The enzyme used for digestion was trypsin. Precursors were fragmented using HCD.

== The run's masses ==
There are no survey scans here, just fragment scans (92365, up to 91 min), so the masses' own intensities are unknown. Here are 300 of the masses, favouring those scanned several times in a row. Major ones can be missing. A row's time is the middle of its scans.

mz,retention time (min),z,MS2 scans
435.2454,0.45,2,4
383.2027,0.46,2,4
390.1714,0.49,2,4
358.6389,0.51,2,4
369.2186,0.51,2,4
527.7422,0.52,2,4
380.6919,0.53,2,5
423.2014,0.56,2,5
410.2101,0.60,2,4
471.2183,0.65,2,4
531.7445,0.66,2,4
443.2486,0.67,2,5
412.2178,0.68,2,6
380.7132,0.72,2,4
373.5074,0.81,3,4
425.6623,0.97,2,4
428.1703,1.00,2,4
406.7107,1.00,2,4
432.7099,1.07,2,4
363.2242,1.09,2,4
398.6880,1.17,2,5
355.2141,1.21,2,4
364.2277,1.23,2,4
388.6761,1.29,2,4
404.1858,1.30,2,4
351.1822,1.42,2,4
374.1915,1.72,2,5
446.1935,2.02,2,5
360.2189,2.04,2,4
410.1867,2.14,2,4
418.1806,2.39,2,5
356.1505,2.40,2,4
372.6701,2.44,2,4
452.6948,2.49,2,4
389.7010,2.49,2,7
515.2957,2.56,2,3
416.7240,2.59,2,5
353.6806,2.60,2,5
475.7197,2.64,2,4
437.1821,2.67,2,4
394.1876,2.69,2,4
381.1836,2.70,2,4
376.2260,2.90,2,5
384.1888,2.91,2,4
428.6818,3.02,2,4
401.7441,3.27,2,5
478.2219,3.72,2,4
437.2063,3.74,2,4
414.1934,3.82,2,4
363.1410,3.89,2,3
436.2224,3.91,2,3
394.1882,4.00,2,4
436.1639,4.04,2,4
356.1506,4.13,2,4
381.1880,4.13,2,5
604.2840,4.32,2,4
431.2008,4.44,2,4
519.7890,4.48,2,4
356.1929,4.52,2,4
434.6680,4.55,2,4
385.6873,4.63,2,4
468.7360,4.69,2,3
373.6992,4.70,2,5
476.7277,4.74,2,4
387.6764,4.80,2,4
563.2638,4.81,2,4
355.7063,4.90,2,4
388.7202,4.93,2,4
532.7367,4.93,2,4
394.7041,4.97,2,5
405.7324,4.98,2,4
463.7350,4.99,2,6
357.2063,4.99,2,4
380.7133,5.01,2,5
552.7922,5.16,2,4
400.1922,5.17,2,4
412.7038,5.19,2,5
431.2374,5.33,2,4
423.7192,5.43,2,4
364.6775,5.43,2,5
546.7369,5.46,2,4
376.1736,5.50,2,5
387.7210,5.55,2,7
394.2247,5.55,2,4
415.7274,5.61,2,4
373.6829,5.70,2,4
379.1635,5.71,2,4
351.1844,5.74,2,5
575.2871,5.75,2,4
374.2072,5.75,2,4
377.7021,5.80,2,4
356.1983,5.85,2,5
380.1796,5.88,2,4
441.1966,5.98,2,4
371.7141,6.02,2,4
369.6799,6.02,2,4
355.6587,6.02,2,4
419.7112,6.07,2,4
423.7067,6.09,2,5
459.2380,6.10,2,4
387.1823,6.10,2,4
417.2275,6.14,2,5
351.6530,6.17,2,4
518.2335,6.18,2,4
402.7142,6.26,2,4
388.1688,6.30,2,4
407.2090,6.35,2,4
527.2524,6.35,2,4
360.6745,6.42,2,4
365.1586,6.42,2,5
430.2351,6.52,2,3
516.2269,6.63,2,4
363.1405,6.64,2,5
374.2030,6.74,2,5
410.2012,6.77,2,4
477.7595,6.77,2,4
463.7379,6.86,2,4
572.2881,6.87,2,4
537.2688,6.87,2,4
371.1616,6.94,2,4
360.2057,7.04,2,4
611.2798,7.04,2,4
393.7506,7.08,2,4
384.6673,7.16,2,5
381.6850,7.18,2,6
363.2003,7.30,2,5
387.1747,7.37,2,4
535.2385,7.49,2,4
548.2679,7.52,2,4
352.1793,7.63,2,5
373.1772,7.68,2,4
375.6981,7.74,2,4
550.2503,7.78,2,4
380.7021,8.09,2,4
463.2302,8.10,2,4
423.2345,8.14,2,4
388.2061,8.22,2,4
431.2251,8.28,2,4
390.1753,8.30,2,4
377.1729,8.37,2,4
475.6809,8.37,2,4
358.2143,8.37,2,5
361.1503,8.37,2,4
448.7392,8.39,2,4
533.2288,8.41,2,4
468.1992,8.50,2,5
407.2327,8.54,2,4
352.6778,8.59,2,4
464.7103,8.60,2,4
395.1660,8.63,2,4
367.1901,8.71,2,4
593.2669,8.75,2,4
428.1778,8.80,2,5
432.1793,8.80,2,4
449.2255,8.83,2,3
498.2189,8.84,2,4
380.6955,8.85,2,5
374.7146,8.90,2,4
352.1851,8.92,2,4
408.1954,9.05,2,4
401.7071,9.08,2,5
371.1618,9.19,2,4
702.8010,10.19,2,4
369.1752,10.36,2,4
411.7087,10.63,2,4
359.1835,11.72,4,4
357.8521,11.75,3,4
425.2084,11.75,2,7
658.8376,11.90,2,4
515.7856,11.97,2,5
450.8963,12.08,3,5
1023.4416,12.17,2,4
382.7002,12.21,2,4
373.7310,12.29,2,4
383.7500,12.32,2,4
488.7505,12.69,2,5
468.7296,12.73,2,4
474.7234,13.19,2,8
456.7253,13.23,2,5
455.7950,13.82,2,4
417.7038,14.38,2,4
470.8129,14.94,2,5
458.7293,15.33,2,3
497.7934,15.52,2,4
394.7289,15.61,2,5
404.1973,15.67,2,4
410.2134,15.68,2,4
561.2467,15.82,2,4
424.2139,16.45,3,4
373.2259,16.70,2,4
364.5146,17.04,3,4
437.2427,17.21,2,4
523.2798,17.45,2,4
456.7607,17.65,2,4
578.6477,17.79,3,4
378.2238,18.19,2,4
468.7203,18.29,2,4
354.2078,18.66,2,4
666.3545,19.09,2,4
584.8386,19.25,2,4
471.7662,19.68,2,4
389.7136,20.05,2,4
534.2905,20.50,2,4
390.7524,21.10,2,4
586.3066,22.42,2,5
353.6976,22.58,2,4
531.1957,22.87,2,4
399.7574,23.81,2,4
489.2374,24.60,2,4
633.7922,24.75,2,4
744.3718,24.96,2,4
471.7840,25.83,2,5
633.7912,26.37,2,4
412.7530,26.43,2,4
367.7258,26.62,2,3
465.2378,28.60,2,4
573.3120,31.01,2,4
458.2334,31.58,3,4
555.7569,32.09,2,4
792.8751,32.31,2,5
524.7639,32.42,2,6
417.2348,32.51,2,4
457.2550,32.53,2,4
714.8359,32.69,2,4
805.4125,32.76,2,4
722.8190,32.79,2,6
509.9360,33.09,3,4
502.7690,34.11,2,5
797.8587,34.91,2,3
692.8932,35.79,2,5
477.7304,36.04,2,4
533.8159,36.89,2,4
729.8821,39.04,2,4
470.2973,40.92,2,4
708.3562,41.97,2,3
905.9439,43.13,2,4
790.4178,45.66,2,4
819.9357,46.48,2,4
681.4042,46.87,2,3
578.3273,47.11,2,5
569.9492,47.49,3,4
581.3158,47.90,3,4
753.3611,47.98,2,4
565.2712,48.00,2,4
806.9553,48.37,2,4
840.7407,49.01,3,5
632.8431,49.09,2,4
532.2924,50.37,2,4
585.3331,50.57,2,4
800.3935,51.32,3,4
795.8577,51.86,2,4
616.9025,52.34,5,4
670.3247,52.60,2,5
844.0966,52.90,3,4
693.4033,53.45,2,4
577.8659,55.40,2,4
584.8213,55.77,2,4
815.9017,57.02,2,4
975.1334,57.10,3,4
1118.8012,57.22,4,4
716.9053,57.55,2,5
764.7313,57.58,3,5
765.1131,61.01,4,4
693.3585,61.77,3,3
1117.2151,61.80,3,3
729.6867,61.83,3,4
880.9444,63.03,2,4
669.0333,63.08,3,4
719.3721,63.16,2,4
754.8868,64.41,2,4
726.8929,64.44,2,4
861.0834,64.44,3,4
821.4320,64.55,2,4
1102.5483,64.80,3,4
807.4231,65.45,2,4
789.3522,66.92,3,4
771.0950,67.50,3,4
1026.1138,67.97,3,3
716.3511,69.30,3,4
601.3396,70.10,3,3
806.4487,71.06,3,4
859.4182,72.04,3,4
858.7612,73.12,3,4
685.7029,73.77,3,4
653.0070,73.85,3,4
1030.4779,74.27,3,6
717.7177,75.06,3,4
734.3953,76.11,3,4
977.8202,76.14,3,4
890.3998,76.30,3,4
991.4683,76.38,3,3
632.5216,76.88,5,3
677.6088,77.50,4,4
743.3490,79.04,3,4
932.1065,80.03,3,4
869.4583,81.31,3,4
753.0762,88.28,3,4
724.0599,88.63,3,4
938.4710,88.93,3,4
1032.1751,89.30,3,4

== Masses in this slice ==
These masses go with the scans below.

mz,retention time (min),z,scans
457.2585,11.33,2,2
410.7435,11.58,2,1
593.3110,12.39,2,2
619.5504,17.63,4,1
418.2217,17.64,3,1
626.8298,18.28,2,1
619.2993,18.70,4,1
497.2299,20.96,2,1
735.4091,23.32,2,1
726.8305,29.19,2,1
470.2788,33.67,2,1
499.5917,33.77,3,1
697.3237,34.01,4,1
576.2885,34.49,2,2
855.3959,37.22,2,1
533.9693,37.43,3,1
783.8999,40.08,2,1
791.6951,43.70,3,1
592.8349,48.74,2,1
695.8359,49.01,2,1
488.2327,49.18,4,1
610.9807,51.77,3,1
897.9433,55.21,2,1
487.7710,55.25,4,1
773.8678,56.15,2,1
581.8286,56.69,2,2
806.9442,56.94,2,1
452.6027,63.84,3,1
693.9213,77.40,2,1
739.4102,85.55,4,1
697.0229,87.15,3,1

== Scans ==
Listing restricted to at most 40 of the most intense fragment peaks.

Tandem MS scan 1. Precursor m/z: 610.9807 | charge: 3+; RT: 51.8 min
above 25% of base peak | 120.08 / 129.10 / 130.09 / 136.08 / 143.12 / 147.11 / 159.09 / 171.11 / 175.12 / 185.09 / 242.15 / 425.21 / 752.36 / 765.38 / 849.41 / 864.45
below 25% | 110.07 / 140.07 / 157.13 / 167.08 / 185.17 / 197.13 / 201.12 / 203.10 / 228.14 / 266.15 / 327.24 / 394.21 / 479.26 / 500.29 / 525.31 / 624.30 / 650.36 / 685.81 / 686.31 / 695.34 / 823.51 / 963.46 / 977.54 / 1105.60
Suggested sequence: ETPSVAGIINPGSEGFQK - good
Ions assigned: Imm-F (120.08) | y1-H2O (129.10) | y1-NH3 (130.09) | y1 (147.11) | a2 (203.10) | VAG internal (228.14) | y8²⁺ (425.21) | y4 (479.26) | PSVAGI internal (525.31) | b7-H2O (624.30) | y6 (695.34) | y7 (752.36) | y8 (849.41) | y9 (963.46)
Likely interfering peptide: LGALVDTMSALK, 2+, precursor 609.84. Ions: b2 (171.11) | b3 (242.15) | y6 (650.36) | y7 (765.38) | y8 (864.45) | y9 (977.54) | y11 (1105.60)

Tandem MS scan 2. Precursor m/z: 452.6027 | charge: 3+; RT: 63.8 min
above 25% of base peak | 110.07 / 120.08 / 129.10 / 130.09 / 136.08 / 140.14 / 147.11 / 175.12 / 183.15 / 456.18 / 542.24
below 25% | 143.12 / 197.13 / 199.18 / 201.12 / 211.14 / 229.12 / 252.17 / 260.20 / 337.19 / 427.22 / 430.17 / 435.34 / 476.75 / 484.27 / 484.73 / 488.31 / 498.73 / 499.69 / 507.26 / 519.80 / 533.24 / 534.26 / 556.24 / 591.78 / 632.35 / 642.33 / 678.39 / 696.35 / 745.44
Suggested sequence: YEHLVLLDLLK - tentative; else YEHIVLLDLLK - tentative
Leucine and isoleucine cannot be told apart here.
Ions assigned (first sequence): Imm-H (110.07) | y1-H2O (129.10) | y1-NH3 (130.09) | Imm-Y (136.08) | y1 (147.11) | y2 (260.20) | b3 (430.17) | y4 (488.31) | b5 (642.33)

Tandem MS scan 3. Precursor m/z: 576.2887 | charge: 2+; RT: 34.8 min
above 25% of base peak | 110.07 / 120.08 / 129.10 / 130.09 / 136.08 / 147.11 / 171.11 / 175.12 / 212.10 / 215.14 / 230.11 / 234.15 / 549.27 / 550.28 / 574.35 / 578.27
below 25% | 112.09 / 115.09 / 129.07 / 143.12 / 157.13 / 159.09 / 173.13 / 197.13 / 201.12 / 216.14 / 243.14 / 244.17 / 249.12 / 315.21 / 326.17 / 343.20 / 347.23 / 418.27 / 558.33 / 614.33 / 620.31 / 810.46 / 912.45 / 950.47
Suggested sequence: GADGSEYIALR - tentative
Ions assigned: Imm-R-NH3 (112.09) | b2 (129.07) | Imm-Y (136.08) | y1 (175.12)

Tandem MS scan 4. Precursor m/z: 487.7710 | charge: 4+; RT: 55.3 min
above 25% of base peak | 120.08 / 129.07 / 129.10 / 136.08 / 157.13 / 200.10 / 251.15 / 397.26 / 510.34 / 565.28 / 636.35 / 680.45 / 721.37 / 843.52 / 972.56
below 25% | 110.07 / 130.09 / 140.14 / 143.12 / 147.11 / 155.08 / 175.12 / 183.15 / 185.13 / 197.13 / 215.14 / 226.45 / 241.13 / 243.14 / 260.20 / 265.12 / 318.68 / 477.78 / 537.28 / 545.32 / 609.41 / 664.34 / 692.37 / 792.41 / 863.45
Suggested sequence: TRYSGVGAAIEYAVLHLK - firm
Ions assigned: Imm-H (110.07) | GA internal (129.07) | y1-H2O (129.10) | y1-NH3 (130.09) | Imm-Y (136.08) | y1 (147.11) | AI-CO internal (157.13) | AI internal (185.13) | GAA internal (200.10) | IE-CO internal (215.14) | b2-NH3 (241.13) | IE internal (243.14) | LH internal (251.15) | y2 (260.20) | y3 (397.26) | y8-H2O²⁺ (477.78) | y4 (510.34) | a5 (537.28) | b5 (565.28) | y5 (609.41) | a6 (636.35) | b6 (664.34) | y6 (680.45) | b7 (721.37) | b8 (792.41) | y7 (843.52) | b9 (863.45) | y8 (972.56)

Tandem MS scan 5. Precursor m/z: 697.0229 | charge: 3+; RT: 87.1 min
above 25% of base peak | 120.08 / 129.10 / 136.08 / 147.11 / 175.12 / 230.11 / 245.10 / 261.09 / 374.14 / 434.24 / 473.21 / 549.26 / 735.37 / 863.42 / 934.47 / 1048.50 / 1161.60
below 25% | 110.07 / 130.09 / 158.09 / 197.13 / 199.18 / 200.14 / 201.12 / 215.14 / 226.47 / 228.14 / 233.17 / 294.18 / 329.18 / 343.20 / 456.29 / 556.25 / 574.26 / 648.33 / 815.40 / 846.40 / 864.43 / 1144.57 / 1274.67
Suggested sequence: (ac)-AMEVTQLLLNAQSVDSTAR - firm
Ions assigned: y1-NH3 (158.09) | y1 (175.12) | LN-CO internal (200.14) | VT internal (201.12) | LN internal (228.14) | TQ internal (230.11) | b2 (245.10) | ME internal (261.09) | VTQ internal (329.18) | TQL internal (343.20) | b3 (374.14) | y4 (434.24) | TQLL internal (456.29) | b4 (473.21) | y5 (549.26) | b5-H2O (556.25) | b5 (574.26) | y6 (648.33) | y7 (735.37) | b7 (815.40) | y8-NH3 (846.40) | y8 (863.42) | y9 (934.47) | y10 (1048.50) | y11-NH3 (1144.57) | y11 (1161.60) | y12 (1274.67)

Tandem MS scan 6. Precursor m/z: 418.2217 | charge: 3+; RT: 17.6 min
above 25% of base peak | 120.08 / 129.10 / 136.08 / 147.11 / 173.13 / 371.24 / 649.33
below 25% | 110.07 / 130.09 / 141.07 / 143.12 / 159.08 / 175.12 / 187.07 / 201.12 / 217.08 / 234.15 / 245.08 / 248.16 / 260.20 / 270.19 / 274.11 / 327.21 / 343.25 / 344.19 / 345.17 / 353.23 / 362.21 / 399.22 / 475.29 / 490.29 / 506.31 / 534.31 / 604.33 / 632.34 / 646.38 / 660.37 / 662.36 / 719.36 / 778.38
Suggested sequence: RLTYDEIQSK - firm
Ions assigned: y1-H2O (129.10) | y1-NH3 (130.09) | Imm-Y (136.08) | y1 (147.11) | DE-CO internal (217.08) | y2 (234.15) | DE internal (245.08) | b2 (270.19) | a3 (343.25) | y3-H2O (344.19) | y3-NH3 (345.17) | b3-H2O (353.23) | y3 (362.21) | b3 (371.24) | y4 (475.29) | a4 (506.31) | b4 (534.31) | y5 (604.33) | b5 (649.33) | y6 (719.36) | b6 (778.38)

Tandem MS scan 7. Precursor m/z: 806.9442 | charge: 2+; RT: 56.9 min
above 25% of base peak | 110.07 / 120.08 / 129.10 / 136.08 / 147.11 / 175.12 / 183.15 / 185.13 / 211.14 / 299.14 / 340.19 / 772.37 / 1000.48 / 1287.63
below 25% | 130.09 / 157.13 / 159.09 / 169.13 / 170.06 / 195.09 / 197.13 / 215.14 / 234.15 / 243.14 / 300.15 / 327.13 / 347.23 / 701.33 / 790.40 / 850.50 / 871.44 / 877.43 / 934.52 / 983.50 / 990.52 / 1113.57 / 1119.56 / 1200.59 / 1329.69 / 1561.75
Suggested sequence: ALVPIEISGESVGDVK - good
Ions assigned: y1-H2O (129.10) | y1-NH3 (130.09) | y1 (147.11) | a2 (157.13) | b2 (185.13) | PIE internal (340.19) | y8 (790.40) | y9 (877.43) | y10 (990.52) | y11 (1119.56) | y13 (1329.69)

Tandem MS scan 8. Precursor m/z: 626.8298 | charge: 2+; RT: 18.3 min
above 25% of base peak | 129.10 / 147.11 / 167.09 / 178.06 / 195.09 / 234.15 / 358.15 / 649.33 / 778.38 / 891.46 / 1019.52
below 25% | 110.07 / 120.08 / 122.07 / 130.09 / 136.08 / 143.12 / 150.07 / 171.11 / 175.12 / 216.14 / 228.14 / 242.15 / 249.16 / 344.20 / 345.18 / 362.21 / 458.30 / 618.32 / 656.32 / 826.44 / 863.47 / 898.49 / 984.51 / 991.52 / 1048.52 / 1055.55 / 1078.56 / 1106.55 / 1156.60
The same neutral mass as scan 6, at another charge. Shared peaks include scan 6's b5, b6, y1, y2 and y3.
Suggested sequence: RLTYDEIQSK - firm
Ions assigned: y1-H2O (129.10) | y1-NH3 (130.09) | Imm-Y (136.08) | y1 (147.11) | y2-H2O (216.14) | y2 (234.15) | IQ internal (242.15) | y3-H2O (344.20) | y3-NH3 (345.18) | y3 (362.21) | precursor-NH3²⁺ (618.32) | b5 (649.33) | b6 (778.38) | a7 (863.47) | b7 (891.46) | a8 (991.52) | b8 (1019.52) | a9 (1078.56) | b9 (1106.55)

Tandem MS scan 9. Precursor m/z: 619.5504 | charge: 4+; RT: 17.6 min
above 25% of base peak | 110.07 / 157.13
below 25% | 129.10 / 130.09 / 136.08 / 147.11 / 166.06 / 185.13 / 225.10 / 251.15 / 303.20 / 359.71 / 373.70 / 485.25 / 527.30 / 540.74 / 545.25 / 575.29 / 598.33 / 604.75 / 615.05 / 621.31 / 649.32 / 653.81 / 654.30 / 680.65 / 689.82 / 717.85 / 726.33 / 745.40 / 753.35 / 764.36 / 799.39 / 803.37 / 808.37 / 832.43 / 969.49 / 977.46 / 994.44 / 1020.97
Suggested sequence: ALLHSSHMYHEAQHSFASHGVK picked at isotope +1 - firm
Ions assigned: Imm-H (110.07) | y1-H2O (129.10) | y1-NH3 (130.09) | Imm-Y (136.08) | y1 (147.11) | a2 (157.13) | b2 (185.13) | HS internal (225.10) | LH internal (251.15) | y3 (303.20) | b7²⁺ (373.70) | y9²⁺ (485.25) | y5 (527.30) | y6 (598.33) | precursor-NH3⁴⁺ (615.05) | y12²⁺ (649.32) | b11²⁺ (653.81) | y18³⁺ (680.65) | y13²⁺ (717.85) | y19³⁺ (726.33) | y7 (745.40) | b13²⁺ (753.35) | y14²⁺ (799.39) | y8 (832.43) | y9 (969.49)

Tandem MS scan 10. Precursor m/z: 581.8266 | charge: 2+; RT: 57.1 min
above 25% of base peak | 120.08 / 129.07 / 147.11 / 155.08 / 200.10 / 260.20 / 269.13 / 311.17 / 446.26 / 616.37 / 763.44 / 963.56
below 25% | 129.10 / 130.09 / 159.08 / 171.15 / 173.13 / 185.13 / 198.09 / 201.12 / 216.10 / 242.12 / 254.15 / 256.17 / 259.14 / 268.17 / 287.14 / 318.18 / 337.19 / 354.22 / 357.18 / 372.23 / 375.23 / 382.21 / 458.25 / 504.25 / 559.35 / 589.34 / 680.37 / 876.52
Suggested sequence: AGASLFGIADLK - firm
Ions assigned: Imm-F (120.08) | b2 (129.07) | y1-H2O (129.10) | y1-NH3 (130.09) | y1 (147.11) | AS internal (159.08) | SL-CO internal (173.13) | IA internal (185.13) | GAS-H2O internal (198.09) | b3 (200.10) | SL internal (201.12) | GAS internal (216.10) | a4 (259.14) | y2 (260.20) | b4-H2O (269.13) | b4 (287.14) | LFG internal (318.18) | GIAD internal (357.18) | y3 (375.23) | b5-H2O (382.21) | y4 (446.26) | y5 (559.35) | y6 (616.37) | y7 (763.44) | y8 (876.52) | y9 (963.56)

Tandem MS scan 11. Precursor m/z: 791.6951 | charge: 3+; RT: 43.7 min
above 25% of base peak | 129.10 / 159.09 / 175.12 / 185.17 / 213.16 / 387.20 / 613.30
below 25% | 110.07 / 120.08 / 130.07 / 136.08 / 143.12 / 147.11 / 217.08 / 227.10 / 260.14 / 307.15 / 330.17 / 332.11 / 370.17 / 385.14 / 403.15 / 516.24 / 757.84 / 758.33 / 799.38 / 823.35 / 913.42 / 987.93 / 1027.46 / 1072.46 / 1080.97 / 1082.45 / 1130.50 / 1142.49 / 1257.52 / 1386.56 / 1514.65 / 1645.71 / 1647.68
Suggested sequence: IVADSEIMKEDDNNWPEPDR - firm
Ions assigned: Imm-W (159.09) | y1 (175.12) | a2 (185.17) | b2 (213.16) | SE internal (217.08) | PE internal (227.10) | MK internal (260.14) | y5²⁺ (307.15) | SEI internal (330.17) | DSE internal (332.11) | y3-NH3 (370.17) | y3 (387.20) | ADSE internal (403.15) | y4 (516.24) | y5 (613.30) | y12²⁺ (757.84) | y6 (799.38) | y13²⁺ (823.35) | y7 (913.42) | y16²⁺ (987.93) | y8 (1027.46) | y18-NH3²⁺ (1072.46) | y18²⁺ (1080.97) | y19²⁺ (1130.50) | y9 (1142.49) | y10 (1257.52) | y11 (1386.56) | y12 (1514.65) | y13 (1645.71)

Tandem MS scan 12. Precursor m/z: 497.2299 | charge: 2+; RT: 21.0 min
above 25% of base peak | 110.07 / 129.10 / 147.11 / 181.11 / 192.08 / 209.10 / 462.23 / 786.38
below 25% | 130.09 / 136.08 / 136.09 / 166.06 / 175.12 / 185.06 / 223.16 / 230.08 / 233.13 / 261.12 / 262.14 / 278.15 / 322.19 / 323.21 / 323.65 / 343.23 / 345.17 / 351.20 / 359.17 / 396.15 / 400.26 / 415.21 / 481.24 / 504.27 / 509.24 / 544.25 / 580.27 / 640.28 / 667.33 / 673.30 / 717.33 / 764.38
Suggested sequence: DNPYIEDK - good
Ions assigned: y1-H2O (129.10) | y1-NH3 (130.09) | Imm-Y (136.08) | y1 (147.11) | b2 (230.08) | y2 (262.14) | y4 (504.27) | y5 (667.33) | y6 (764.38)

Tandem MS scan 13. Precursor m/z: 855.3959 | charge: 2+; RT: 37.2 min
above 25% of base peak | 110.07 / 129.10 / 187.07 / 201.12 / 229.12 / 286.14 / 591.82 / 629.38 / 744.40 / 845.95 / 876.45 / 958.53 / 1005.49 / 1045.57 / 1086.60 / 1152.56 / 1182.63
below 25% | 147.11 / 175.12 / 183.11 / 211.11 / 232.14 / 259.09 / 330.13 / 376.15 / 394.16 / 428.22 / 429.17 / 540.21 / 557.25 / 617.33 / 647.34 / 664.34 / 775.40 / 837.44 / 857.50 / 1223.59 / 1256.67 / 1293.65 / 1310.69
Suggested sequence: EVEEAFETSAGGGDAIK - firm
Ions assigned: y1-H2O (129.10) | y1 (147.11) | a2 (201.12) | b2-H2O (211.11) | b2 (229.12) | y7 (617.33) | y9 (775.40) | y10 (876.45) | y11 (1005.49) | y12 (1152.56) | y13 (1223.59)

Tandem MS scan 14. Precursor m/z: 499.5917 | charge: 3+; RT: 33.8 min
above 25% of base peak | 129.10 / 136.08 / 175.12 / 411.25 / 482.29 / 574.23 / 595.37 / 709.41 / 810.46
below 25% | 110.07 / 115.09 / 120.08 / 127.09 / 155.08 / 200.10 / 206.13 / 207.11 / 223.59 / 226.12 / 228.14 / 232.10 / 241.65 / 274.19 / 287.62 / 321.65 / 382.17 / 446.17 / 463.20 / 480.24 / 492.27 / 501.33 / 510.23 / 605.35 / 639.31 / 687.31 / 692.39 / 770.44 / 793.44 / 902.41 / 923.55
Suggested sequence: PGSGM(ox)QLTNIAHVR - good; else P(ox)GSGMQLTNIAHVR - speculative
The doubt is over which residue is modified.
Ions assigned (first sequence): Imm-H (110.07) | a2 (127.09) | b2 (155.08) | y1 (175.12) | y3²⁺ (206.13) | NI internal (228.14) | y4²⁺ (241.65) | y2 (274.19) | b5-CH4SO (382.17) | y3 (411.25) | b5 (446.17) | y4 (482.29) | b6-CH4SO (510.23) | b6 (574.23) | y5 (595.37) | b7 (687.31) | y6-NH3 (692.39) | y6 (709.41) | y7-NH3 (793.44) | y7 (810.46) | b9 (902.41) | y8 (923.55)

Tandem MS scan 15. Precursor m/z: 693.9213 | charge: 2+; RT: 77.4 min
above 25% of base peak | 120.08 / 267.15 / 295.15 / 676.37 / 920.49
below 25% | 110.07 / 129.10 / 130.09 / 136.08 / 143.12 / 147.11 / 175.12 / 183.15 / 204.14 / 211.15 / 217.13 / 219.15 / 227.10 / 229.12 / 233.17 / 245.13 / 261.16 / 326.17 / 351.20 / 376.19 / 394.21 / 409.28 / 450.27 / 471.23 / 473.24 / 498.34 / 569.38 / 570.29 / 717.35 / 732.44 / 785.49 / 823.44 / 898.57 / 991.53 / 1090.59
Suggested sequence: LFDLLQNVALIK - good
Ions assigned: Imm-F (120.08) | y1-H2O (129.10) | y1-NH3 (130.09) | y1 (147.11) | a2 (233.17) | b2 (261.16) | b3 (376.19) | y7 (785.49) | y8 (898.57)

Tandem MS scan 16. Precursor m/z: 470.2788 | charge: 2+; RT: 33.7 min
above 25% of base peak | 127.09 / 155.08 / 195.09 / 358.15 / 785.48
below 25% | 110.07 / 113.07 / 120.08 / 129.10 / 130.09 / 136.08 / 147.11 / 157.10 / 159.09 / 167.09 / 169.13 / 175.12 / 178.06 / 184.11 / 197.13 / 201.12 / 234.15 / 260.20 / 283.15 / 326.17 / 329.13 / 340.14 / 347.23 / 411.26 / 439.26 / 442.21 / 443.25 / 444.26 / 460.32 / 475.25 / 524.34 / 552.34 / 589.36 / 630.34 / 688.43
Suggested sequence: GPPVELLSK - firm
Ions assigned: a2 (127.09) | y1-H2O (129.10) | y1-NH3 (130.09) | y1 (147.11) | b2 (155.08) | y2 (234.15) | PVE internal (326.17) | y3 (347.23) | PVEL internal (439.26) | y4 (460.32) | PVELL internal (552.34) | y5 (589.36) | y6 (688.43) | y7 (785.48)

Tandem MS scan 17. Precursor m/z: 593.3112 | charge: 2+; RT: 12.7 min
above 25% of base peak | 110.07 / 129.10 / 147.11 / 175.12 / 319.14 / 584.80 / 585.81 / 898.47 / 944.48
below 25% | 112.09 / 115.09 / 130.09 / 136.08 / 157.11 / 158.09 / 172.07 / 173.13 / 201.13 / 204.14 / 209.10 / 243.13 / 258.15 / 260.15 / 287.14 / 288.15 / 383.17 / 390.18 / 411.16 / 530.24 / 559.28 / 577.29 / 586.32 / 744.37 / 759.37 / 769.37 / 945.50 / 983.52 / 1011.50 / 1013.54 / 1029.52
Suggested sequence: RMPQQQLER - firm
Ions assigned: Imm-R-NH3 (112.09) | y1-H2O (157.11) | y1-NH3 (158.09) | y1 (175.12) | a2 (260.15) | y2-NH3 (287.14) | b2 (288.15) | precursor-NH3²⁺ (584.80) | b6 (769.37) | y7 (898.47) | b8 (1011.50) | y8 (1029.52)

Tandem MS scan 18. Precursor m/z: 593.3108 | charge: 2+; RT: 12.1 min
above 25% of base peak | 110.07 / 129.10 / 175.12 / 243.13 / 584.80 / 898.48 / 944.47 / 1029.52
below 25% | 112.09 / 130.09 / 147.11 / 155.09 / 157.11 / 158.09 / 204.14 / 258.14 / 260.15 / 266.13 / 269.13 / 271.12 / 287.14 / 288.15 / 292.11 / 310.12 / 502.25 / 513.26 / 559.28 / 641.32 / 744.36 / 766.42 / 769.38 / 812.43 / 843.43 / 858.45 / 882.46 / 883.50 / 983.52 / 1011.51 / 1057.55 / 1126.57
Same precursor as scan 17. Recurring here: scan 17's b2, b6, b8, y1, y7 and y8.
Suggested sequence: RMPQQQLER - firm
Ions assigned: Imm-R-NH3 (112.09) | y1-H2O (157.11) | y1-NH3 (158.09) | y1 (175.12) | a2 (260.15) | b2-NH3 (271.12) | y2-NH3 (287.14) | b2 (288.15) | b4 (513.26) | precursor-NH3²⁺ (584.80) | b5 (641.32) | b6 (769.38) | b7 (882.46) | y7 (898.48) | a8 (983.52) | b8 (1011.51) | y8 (1029.52)
Likely interfering peptide: KITVGQGPEEK, 2+, precursor 593.33. Ions: y1 (147.11) | y4 (502.25) | y5 (559.28) | y7 (744.36) | y8 (843.43) | y9 (944.47) | y10 (1057.55)

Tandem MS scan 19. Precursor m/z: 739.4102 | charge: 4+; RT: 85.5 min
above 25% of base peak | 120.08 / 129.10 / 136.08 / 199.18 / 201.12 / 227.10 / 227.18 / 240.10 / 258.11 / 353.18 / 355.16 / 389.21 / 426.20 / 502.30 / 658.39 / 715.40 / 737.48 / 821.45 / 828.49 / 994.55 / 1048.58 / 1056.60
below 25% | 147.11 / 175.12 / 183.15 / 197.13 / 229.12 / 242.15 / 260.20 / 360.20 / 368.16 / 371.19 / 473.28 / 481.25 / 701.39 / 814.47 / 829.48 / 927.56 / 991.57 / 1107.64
Suggested sequence: LLEPVYLVEIQAPEQALGGIYGVLNQK - good
Ions assigned: y1-H2O (129.10) | Imm-Y (136.08) | y1 (147.11) | PV internal (197.13) | a2 (199.18) | VE-CO internal (201.12) | EP internal (227.10) | b2 (227.18) | VE internal (229.12) | EQ-H2O internal (240.10) | IQ internal (242.15) | EQ internal (258.11) | EIQ-H2O internal (353.18) | PEQ internal (355.16) | PVY internal (360.20) | EIQ internal (371.19) | y3 (389.21) | QAPE internal (426.20) | PVYL internal (473.28) | y4 (502.30) | y6 (658.39) | PVYLVE internal (701.39) | b6 (715.40) | y7 (821.45) | b7 (828.49) | b8 (927.56) | y9 (991.57) | y10 (1048.58) | b9 (1056.60)

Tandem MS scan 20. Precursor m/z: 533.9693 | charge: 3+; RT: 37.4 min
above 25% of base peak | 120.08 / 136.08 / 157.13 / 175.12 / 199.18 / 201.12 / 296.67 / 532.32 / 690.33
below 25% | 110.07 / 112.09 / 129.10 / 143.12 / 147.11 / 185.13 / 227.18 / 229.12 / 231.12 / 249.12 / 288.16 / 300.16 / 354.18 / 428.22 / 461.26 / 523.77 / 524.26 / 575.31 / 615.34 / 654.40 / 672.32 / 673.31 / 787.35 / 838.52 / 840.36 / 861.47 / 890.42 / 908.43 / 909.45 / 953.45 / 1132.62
Suggested sequence: ALSVPSALTQDELKK - good
Ions assigned: y1-H2O (129.10) | y1 (147.11) | a2 (157.13) | b2 (185.13) | y11²⁺ (615.34) | y7 (861.47) | y10 (1132.62)

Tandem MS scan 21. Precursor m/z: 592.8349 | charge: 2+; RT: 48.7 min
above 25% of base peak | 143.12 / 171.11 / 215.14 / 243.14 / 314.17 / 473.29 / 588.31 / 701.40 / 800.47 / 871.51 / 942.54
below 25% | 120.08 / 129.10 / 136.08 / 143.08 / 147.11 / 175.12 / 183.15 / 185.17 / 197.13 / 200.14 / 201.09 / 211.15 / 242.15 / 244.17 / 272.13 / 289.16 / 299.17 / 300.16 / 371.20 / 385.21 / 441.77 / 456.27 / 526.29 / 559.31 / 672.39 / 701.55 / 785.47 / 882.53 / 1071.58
Suggested sequence: IEAAVLDALNR - firm
Ions assigned: AA internal (143.08) | y1 (175.12) | EA internal (201.09) | a2 (215.14) | AAV internal (242.15) | b2 (243.14) | EAA internal (272.13) | y2 (289.16) | ALN internal (299.17) | b3 (314.17) | EAAV internal (371.20) | b4 (385.21) | y4 (473.29) | y5 (588.31) | y6 (701.40) | y7 (800.47) | y8 (871.51) | y9 (942.54) | y10 (1071.58)
Likely interfering peptide: VAEPLLSDLPK, 2+, precursor 591.34. Ions: y1 (147.11) | b2 (171.11) | y2 (244.17) | b3 (300.16) | y5 (559.31) | y6 (672.39) | y8 (882.53)

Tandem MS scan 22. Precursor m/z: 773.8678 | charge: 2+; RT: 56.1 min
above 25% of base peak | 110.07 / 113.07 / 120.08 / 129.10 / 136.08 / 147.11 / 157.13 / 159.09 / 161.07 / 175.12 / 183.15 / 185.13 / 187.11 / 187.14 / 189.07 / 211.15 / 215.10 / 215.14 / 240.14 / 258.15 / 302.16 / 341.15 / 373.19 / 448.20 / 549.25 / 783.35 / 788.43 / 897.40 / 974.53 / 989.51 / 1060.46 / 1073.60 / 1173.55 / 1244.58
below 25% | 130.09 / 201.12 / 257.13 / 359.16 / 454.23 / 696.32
Suggested sequence: GMLALYNSFTGDEK picked at isotope +1 - firm
Ions assigned: Imm-F (120.08) | y1-H2O (129.10) | y1-NH3 (130.09) | Imm-Y (136.08) | y1 (147.11) | LA-CO internal (157.13) | a2 (161.07) | LA internal (185.13) | b2 (189.07) | y2-H2O (258.15) | b3 (302.16) | b4 (373.19) | y4 (448.20) | y5 (549.25) | y6 (696.32) | y7 (783.35) | y8 (897.40) | y9 (1060.46) | y10 (1173.55) | y11 (1244.58)

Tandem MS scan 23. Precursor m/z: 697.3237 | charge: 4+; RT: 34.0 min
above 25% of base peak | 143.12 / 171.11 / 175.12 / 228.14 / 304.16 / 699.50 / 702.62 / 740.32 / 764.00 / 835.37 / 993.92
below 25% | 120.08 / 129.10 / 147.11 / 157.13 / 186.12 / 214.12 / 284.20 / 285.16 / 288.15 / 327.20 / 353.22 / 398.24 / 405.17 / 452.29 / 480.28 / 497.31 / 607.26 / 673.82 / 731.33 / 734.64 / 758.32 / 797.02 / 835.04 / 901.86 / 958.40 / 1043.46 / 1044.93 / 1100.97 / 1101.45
Suggested sequence: GLLNVALGNDENDDRNNQSGDRDER - firm
Ions assigned: a2 (143.12) | b2 (171.11) | y1 (175.12) | NV-CO internal (186.12) | NV internal (214.12) | LN internal (228.14) | b3 (284.20) | NVA internal (285.16) | y4²⁺ (288.15) | y2 (304.16) | LNV internal (327.20) | b4 (398.24) | b5-NH3 (480.28) | b5 (497.31) | y15³⁺ (607.26) | y11²⁺ (673.82) | y18³⁺ (702.62) | y12²⁺ (731.33) | y19³⁺ (740.32) | y20³⁺ (764.00) | y21³⁺ (797.02) | y18-NH3²⁺ (1044.93) | y19-H2O²⁺ (1100.97) | y19-NH3²⁺ (1101.45)

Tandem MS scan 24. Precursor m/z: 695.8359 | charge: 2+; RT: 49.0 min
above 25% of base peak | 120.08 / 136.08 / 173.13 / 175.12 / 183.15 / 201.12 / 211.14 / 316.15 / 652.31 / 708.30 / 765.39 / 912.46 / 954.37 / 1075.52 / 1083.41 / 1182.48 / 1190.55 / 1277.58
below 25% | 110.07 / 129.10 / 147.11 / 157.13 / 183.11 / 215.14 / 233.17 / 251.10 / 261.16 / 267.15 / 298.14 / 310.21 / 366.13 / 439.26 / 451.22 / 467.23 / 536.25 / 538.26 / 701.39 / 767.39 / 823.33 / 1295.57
Suggested sequence: ISDYFLNAYER - firm
Ions assigned: Imm-F (120.08) | Imm-Y (136.08) | a2 (173.13) | y1 (175.12) | b2-H2O (183.11) | b2 (201.12) | FL-CO internal (233.17) | FL internal (261.16) | b3-H2O (298.14) | b3 (316.15) | SDY internal (366.13) | y3 (467.23) | y4 (538.26) | y5 (652.31) | y6 (765.39) | y7 (912.46) | y8 (1075.52) | y9 (1190.55) | y10 (1277.58)

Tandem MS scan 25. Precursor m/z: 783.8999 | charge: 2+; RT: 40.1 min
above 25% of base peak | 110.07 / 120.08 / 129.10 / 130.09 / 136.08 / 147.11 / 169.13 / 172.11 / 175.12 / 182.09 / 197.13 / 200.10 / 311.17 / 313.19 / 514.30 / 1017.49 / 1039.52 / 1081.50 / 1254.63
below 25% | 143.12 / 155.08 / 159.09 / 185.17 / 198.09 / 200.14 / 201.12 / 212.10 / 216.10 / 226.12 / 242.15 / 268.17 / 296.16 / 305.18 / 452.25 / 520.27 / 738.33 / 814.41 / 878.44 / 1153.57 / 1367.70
Suggested sequence: QAITNPQNTFFGTK - firm
Ions assigned: Imm-F (120.08) | y1-H2O (129.10) | y1-NH3 (130.09) | y1 (147.11) | a2 (172.11) | b2-H2O (182.09) | TN-H2O internal (198.09) | b2 (200.10) | NP internal (212.10) | TN internal (216.10) | PQ internal (226.12) | b3-NH3 (296.16) | y3 (305.18) | b3 (313.19) | y4 (452.25) | y9²⁺ (520.27) | y7 (814.41) | y9 (1039.52) | y10 (1153.57) | y11 (1254.63) | y12 (1367.70)

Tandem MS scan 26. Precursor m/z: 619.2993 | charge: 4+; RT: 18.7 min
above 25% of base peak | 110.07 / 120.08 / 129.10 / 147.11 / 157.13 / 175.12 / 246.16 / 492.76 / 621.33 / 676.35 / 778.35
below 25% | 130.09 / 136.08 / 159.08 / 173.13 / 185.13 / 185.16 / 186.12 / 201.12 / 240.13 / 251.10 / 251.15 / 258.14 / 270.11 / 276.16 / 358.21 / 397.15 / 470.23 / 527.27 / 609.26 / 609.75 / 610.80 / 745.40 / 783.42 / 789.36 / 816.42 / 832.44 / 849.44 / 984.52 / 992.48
Suggested sequence: ALLHSSHMYHEAQHSFASHGVK - tentative
Ions assigned: Imm-H (110.07) | Imm-F (120.08) | y1-H2O (129.10) | y1-NH3 (130.09) | Imm-Y (136.08) | y1 (147.11) | a2 (157.13) | b2 (185.13) | y7 (745.40) | y8 (832.44)

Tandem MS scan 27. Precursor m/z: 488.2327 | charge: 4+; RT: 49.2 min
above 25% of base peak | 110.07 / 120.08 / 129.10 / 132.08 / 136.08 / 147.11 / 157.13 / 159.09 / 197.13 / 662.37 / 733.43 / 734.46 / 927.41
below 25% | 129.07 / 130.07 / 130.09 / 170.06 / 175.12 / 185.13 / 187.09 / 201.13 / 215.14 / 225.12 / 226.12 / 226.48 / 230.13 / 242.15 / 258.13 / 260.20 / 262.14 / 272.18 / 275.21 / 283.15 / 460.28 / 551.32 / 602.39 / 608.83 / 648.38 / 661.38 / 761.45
Suggested sequence: LAWIEWSHPNMHWDK - good
Ions assigned: Imm-H (110.07) | y1-H2O (129.10) | y1-NH3 (130.09) | y1 (147.11) | a2 (157.13) | Imm-W (159.09) | b2 (185.13) | y2 (262.14) | y7 (927.41)

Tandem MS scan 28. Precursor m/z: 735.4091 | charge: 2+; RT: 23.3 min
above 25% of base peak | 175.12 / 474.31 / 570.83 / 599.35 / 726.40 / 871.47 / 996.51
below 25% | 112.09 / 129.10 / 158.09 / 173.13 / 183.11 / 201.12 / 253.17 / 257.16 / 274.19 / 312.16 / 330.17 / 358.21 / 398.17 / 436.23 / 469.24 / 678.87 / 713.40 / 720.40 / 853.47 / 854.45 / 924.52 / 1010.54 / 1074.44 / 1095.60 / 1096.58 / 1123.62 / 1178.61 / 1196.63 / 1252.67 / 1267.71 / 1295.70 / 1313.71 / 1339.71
Suggested sequence: ISEIRPGQDVTVR - firm
Ions assigned: Imm-R-NH3 (112.09) | y1-NH3 (158.09) | a2 (173.13) | y1 (175.12) | b2-H2O (183.11) | b2 (201.12) | y2-NH3 (257.16) | y2 (274.19) | b3-H2O (312.16) | b3 (330.17) | y3-NH3 (358.21) | PGQD internal (398.17) | y8²⁺ (436.23) | y4 (474.31) | y10²⁺ (570.83) | b5 (599.35) | y12²⁺ (678.87) | precursor-H2O²⁺ (726.40) | y8-NH3 (854.45) | y8 (871.47) | b9 (996.51) | y9-NH3 (1010.54) | y10-NH3 (1123.62) | b11-H2O (1178.61) | b11 (1196.63) | y11-NH3 (1252.67) | a12 (1267.71) | b12 (1295.70) | y12-NH3 (1339.71)

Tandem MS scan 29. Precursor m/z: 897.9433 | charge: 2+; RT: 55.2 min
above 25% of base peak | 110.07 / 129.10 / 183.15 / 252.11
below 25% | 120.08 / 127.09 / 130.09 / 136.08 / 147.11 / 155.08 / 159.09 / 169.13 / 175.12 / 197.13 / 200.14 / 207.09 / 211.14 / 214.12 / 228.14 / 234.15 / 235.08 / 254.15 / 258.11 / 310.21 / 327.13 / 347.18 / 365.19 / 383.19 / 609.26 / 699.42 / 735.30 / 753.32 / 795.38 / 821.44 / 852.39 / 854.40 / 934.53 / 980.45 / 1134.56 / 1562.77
Suggested sequence: ADAALDYM(ox)DIPVSQIR picked at isotope +1 - tentative
Ions assigned: Imm-Y (136.08) | y1 (175.12) | b3 (258.11) | y6 (699.42)

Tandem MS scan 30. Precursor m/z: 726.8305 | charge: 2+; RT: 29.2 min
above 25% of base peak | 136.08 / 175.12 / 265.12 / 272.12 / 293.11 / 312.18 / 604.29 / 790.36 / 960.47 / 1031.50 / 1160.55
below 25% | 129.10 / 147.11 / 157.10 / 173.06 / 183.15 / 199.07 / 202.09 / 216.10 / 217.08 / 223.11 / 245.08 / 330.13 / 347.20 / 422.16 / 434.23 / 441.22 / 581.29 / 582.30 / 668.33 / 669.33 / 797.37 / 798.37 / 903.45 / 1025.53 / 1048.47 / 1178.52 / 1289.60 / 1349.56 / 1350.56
Suggested sequence: YEEAGIWYEHR - firm
Ions assigned: Imm-Y (136.08) | y1 (175.12) | a2 (265.12) | b2 (293.11) | y2 (312.18) | EEA internal (330.13) | b3 (422.16) | y3 (441.22) | y4 (604.29) | y5 (790.36) | y6 (903.45) | y7 (960.47) | y8 (1031.50) | y9 (1160.55) | y10 (1289.60)

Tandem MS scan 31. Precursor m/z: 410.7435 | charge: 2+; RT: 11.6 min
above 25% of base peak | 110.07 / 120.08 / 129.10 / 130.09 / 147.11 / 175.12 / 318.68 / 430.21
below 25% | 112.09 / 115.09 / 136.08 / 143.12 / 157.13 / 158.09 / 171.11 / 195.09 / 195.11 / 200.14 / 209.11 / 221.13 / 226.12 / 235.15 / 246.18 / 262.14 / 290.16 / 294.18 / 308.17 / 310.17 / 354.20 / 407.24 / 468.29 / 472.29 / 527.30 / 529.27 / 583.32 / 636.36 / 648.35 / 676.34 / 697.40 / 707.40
Suggested sequence: IAHIPNR - speculative; else LASRAFR - speculative
Another sequence also explains some of the peaks.
Ions assigned (first sequence): Imm-H (110.07) | Imm-R-NH3 (112.09) | a2 (157.13) | y1-NH3 (158.09) | y1 (175.12) | y5-NH3²⁺ (310.17) | y5²⁺ (318.68) | y6²⁺ (354.20) | y5 (636.36) | y6 (707.40)
Likely interfering peptide: HGLVKPQPTVR, 3+, precursor 411.25. Ions: b2 (195.09) | b3 (308.17) | b4 (407.24) | y4 (472.29) | y6 (697.40)

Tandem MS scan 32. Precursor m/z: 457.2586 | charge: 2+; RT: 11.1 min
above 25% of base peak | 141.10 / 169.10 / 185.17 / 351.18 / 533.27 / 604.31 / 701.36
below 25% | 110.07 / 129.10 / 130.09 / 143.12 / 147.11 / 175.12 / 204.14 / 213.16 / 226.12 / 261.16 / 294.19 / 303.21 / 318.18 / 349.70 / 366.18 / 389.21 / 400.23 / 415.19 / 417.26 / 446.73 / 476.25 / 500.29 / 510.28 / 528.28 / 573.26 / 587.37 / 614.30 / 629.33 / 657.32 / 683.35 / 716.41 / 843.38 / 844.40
Suggested sequence: VIPAGSAGGGK - firm
Ions assigned: y1-H2O (129.10) | y1-NH3 (130.09) | PA-CO internal (141.10) | y1 (147.11) | PA internal (169.10) | a2 (185.17) | y2 (204.14) | b2 (213.16) | PAG internal (226.12) | y3 (261.16) | y4 (318.18) | y9²⁺ (351.18) | y5 (389.21) | y6 (476.25) | y7 (533.27) | y8 (604.31) | y9-H2O (683.35) | y9 (701.36)

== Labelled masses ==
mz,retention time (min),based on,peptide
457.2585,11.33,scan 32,VIPAGSAGGGK
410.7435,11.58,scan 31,IAHIPNR (only a guess)
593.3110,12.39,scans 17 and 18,RMPQQQLER
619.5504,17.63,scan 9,ALLHSSHMYHEAQHSFASHGVK picked at isotope +1
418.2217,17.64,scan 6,RLTYDEIQSK
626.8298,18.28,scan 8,RLTYDEIQSK
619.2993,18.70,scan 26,ALLHSSHMYHEAQHSFASHGVK (uncertain)
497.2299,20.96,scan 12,DNPYIEDK
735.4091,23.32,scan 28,ISEIRPGQDVTVR
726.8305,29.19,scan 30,YEEAGIWYEHR
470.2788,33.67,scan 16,GPPVELLSK
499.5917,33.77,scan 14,PGSGM(ox)QLTNIAHVR (site uncertain)
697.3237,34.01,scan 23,GLLNVALGNDENDDRNNQSGDRDER
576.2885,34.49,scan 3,GADGSEYIALR (uncertain)
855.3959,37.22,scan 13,EVEEAFETSAGGGDAIK
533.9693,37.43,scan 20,ALSVPSALTQDELKK
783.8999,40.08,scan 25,QAITNPQNTFFGTK
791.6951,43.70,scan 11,IVADSEIMKEDDNNWPEPDR
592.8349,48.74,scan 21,IEAAVLDALNR
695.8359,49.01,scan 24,ISDYFLNAYER
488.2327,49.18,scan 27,LAWIEWSHPNMHWDK
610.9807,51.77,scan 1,ETPSVAGIINPGSEGFQK
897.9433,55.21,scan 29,ADAALDYM(ox)DIPVSQIR picked at isotope +1 (only a guess)
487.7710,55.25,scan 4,TRYSGVGAAIEYAVLHLK
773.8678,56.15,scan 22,GMLALYNSFTGDEK picked at isotope +1
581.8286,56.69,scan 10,AGASLFGIADLK
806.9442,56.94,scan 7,ALVPIEISGESVGDVK
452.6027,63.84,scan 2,YEHLVLLDLLK (I or L uncertain)
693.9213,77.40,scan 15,LFDLLQNVALIK
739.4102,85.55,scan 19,LLEPVYLVEIQAPEQALGGIYGVLNQK
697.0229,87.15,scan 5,(ac)-AMEVTQLLLNAQSVDSTAR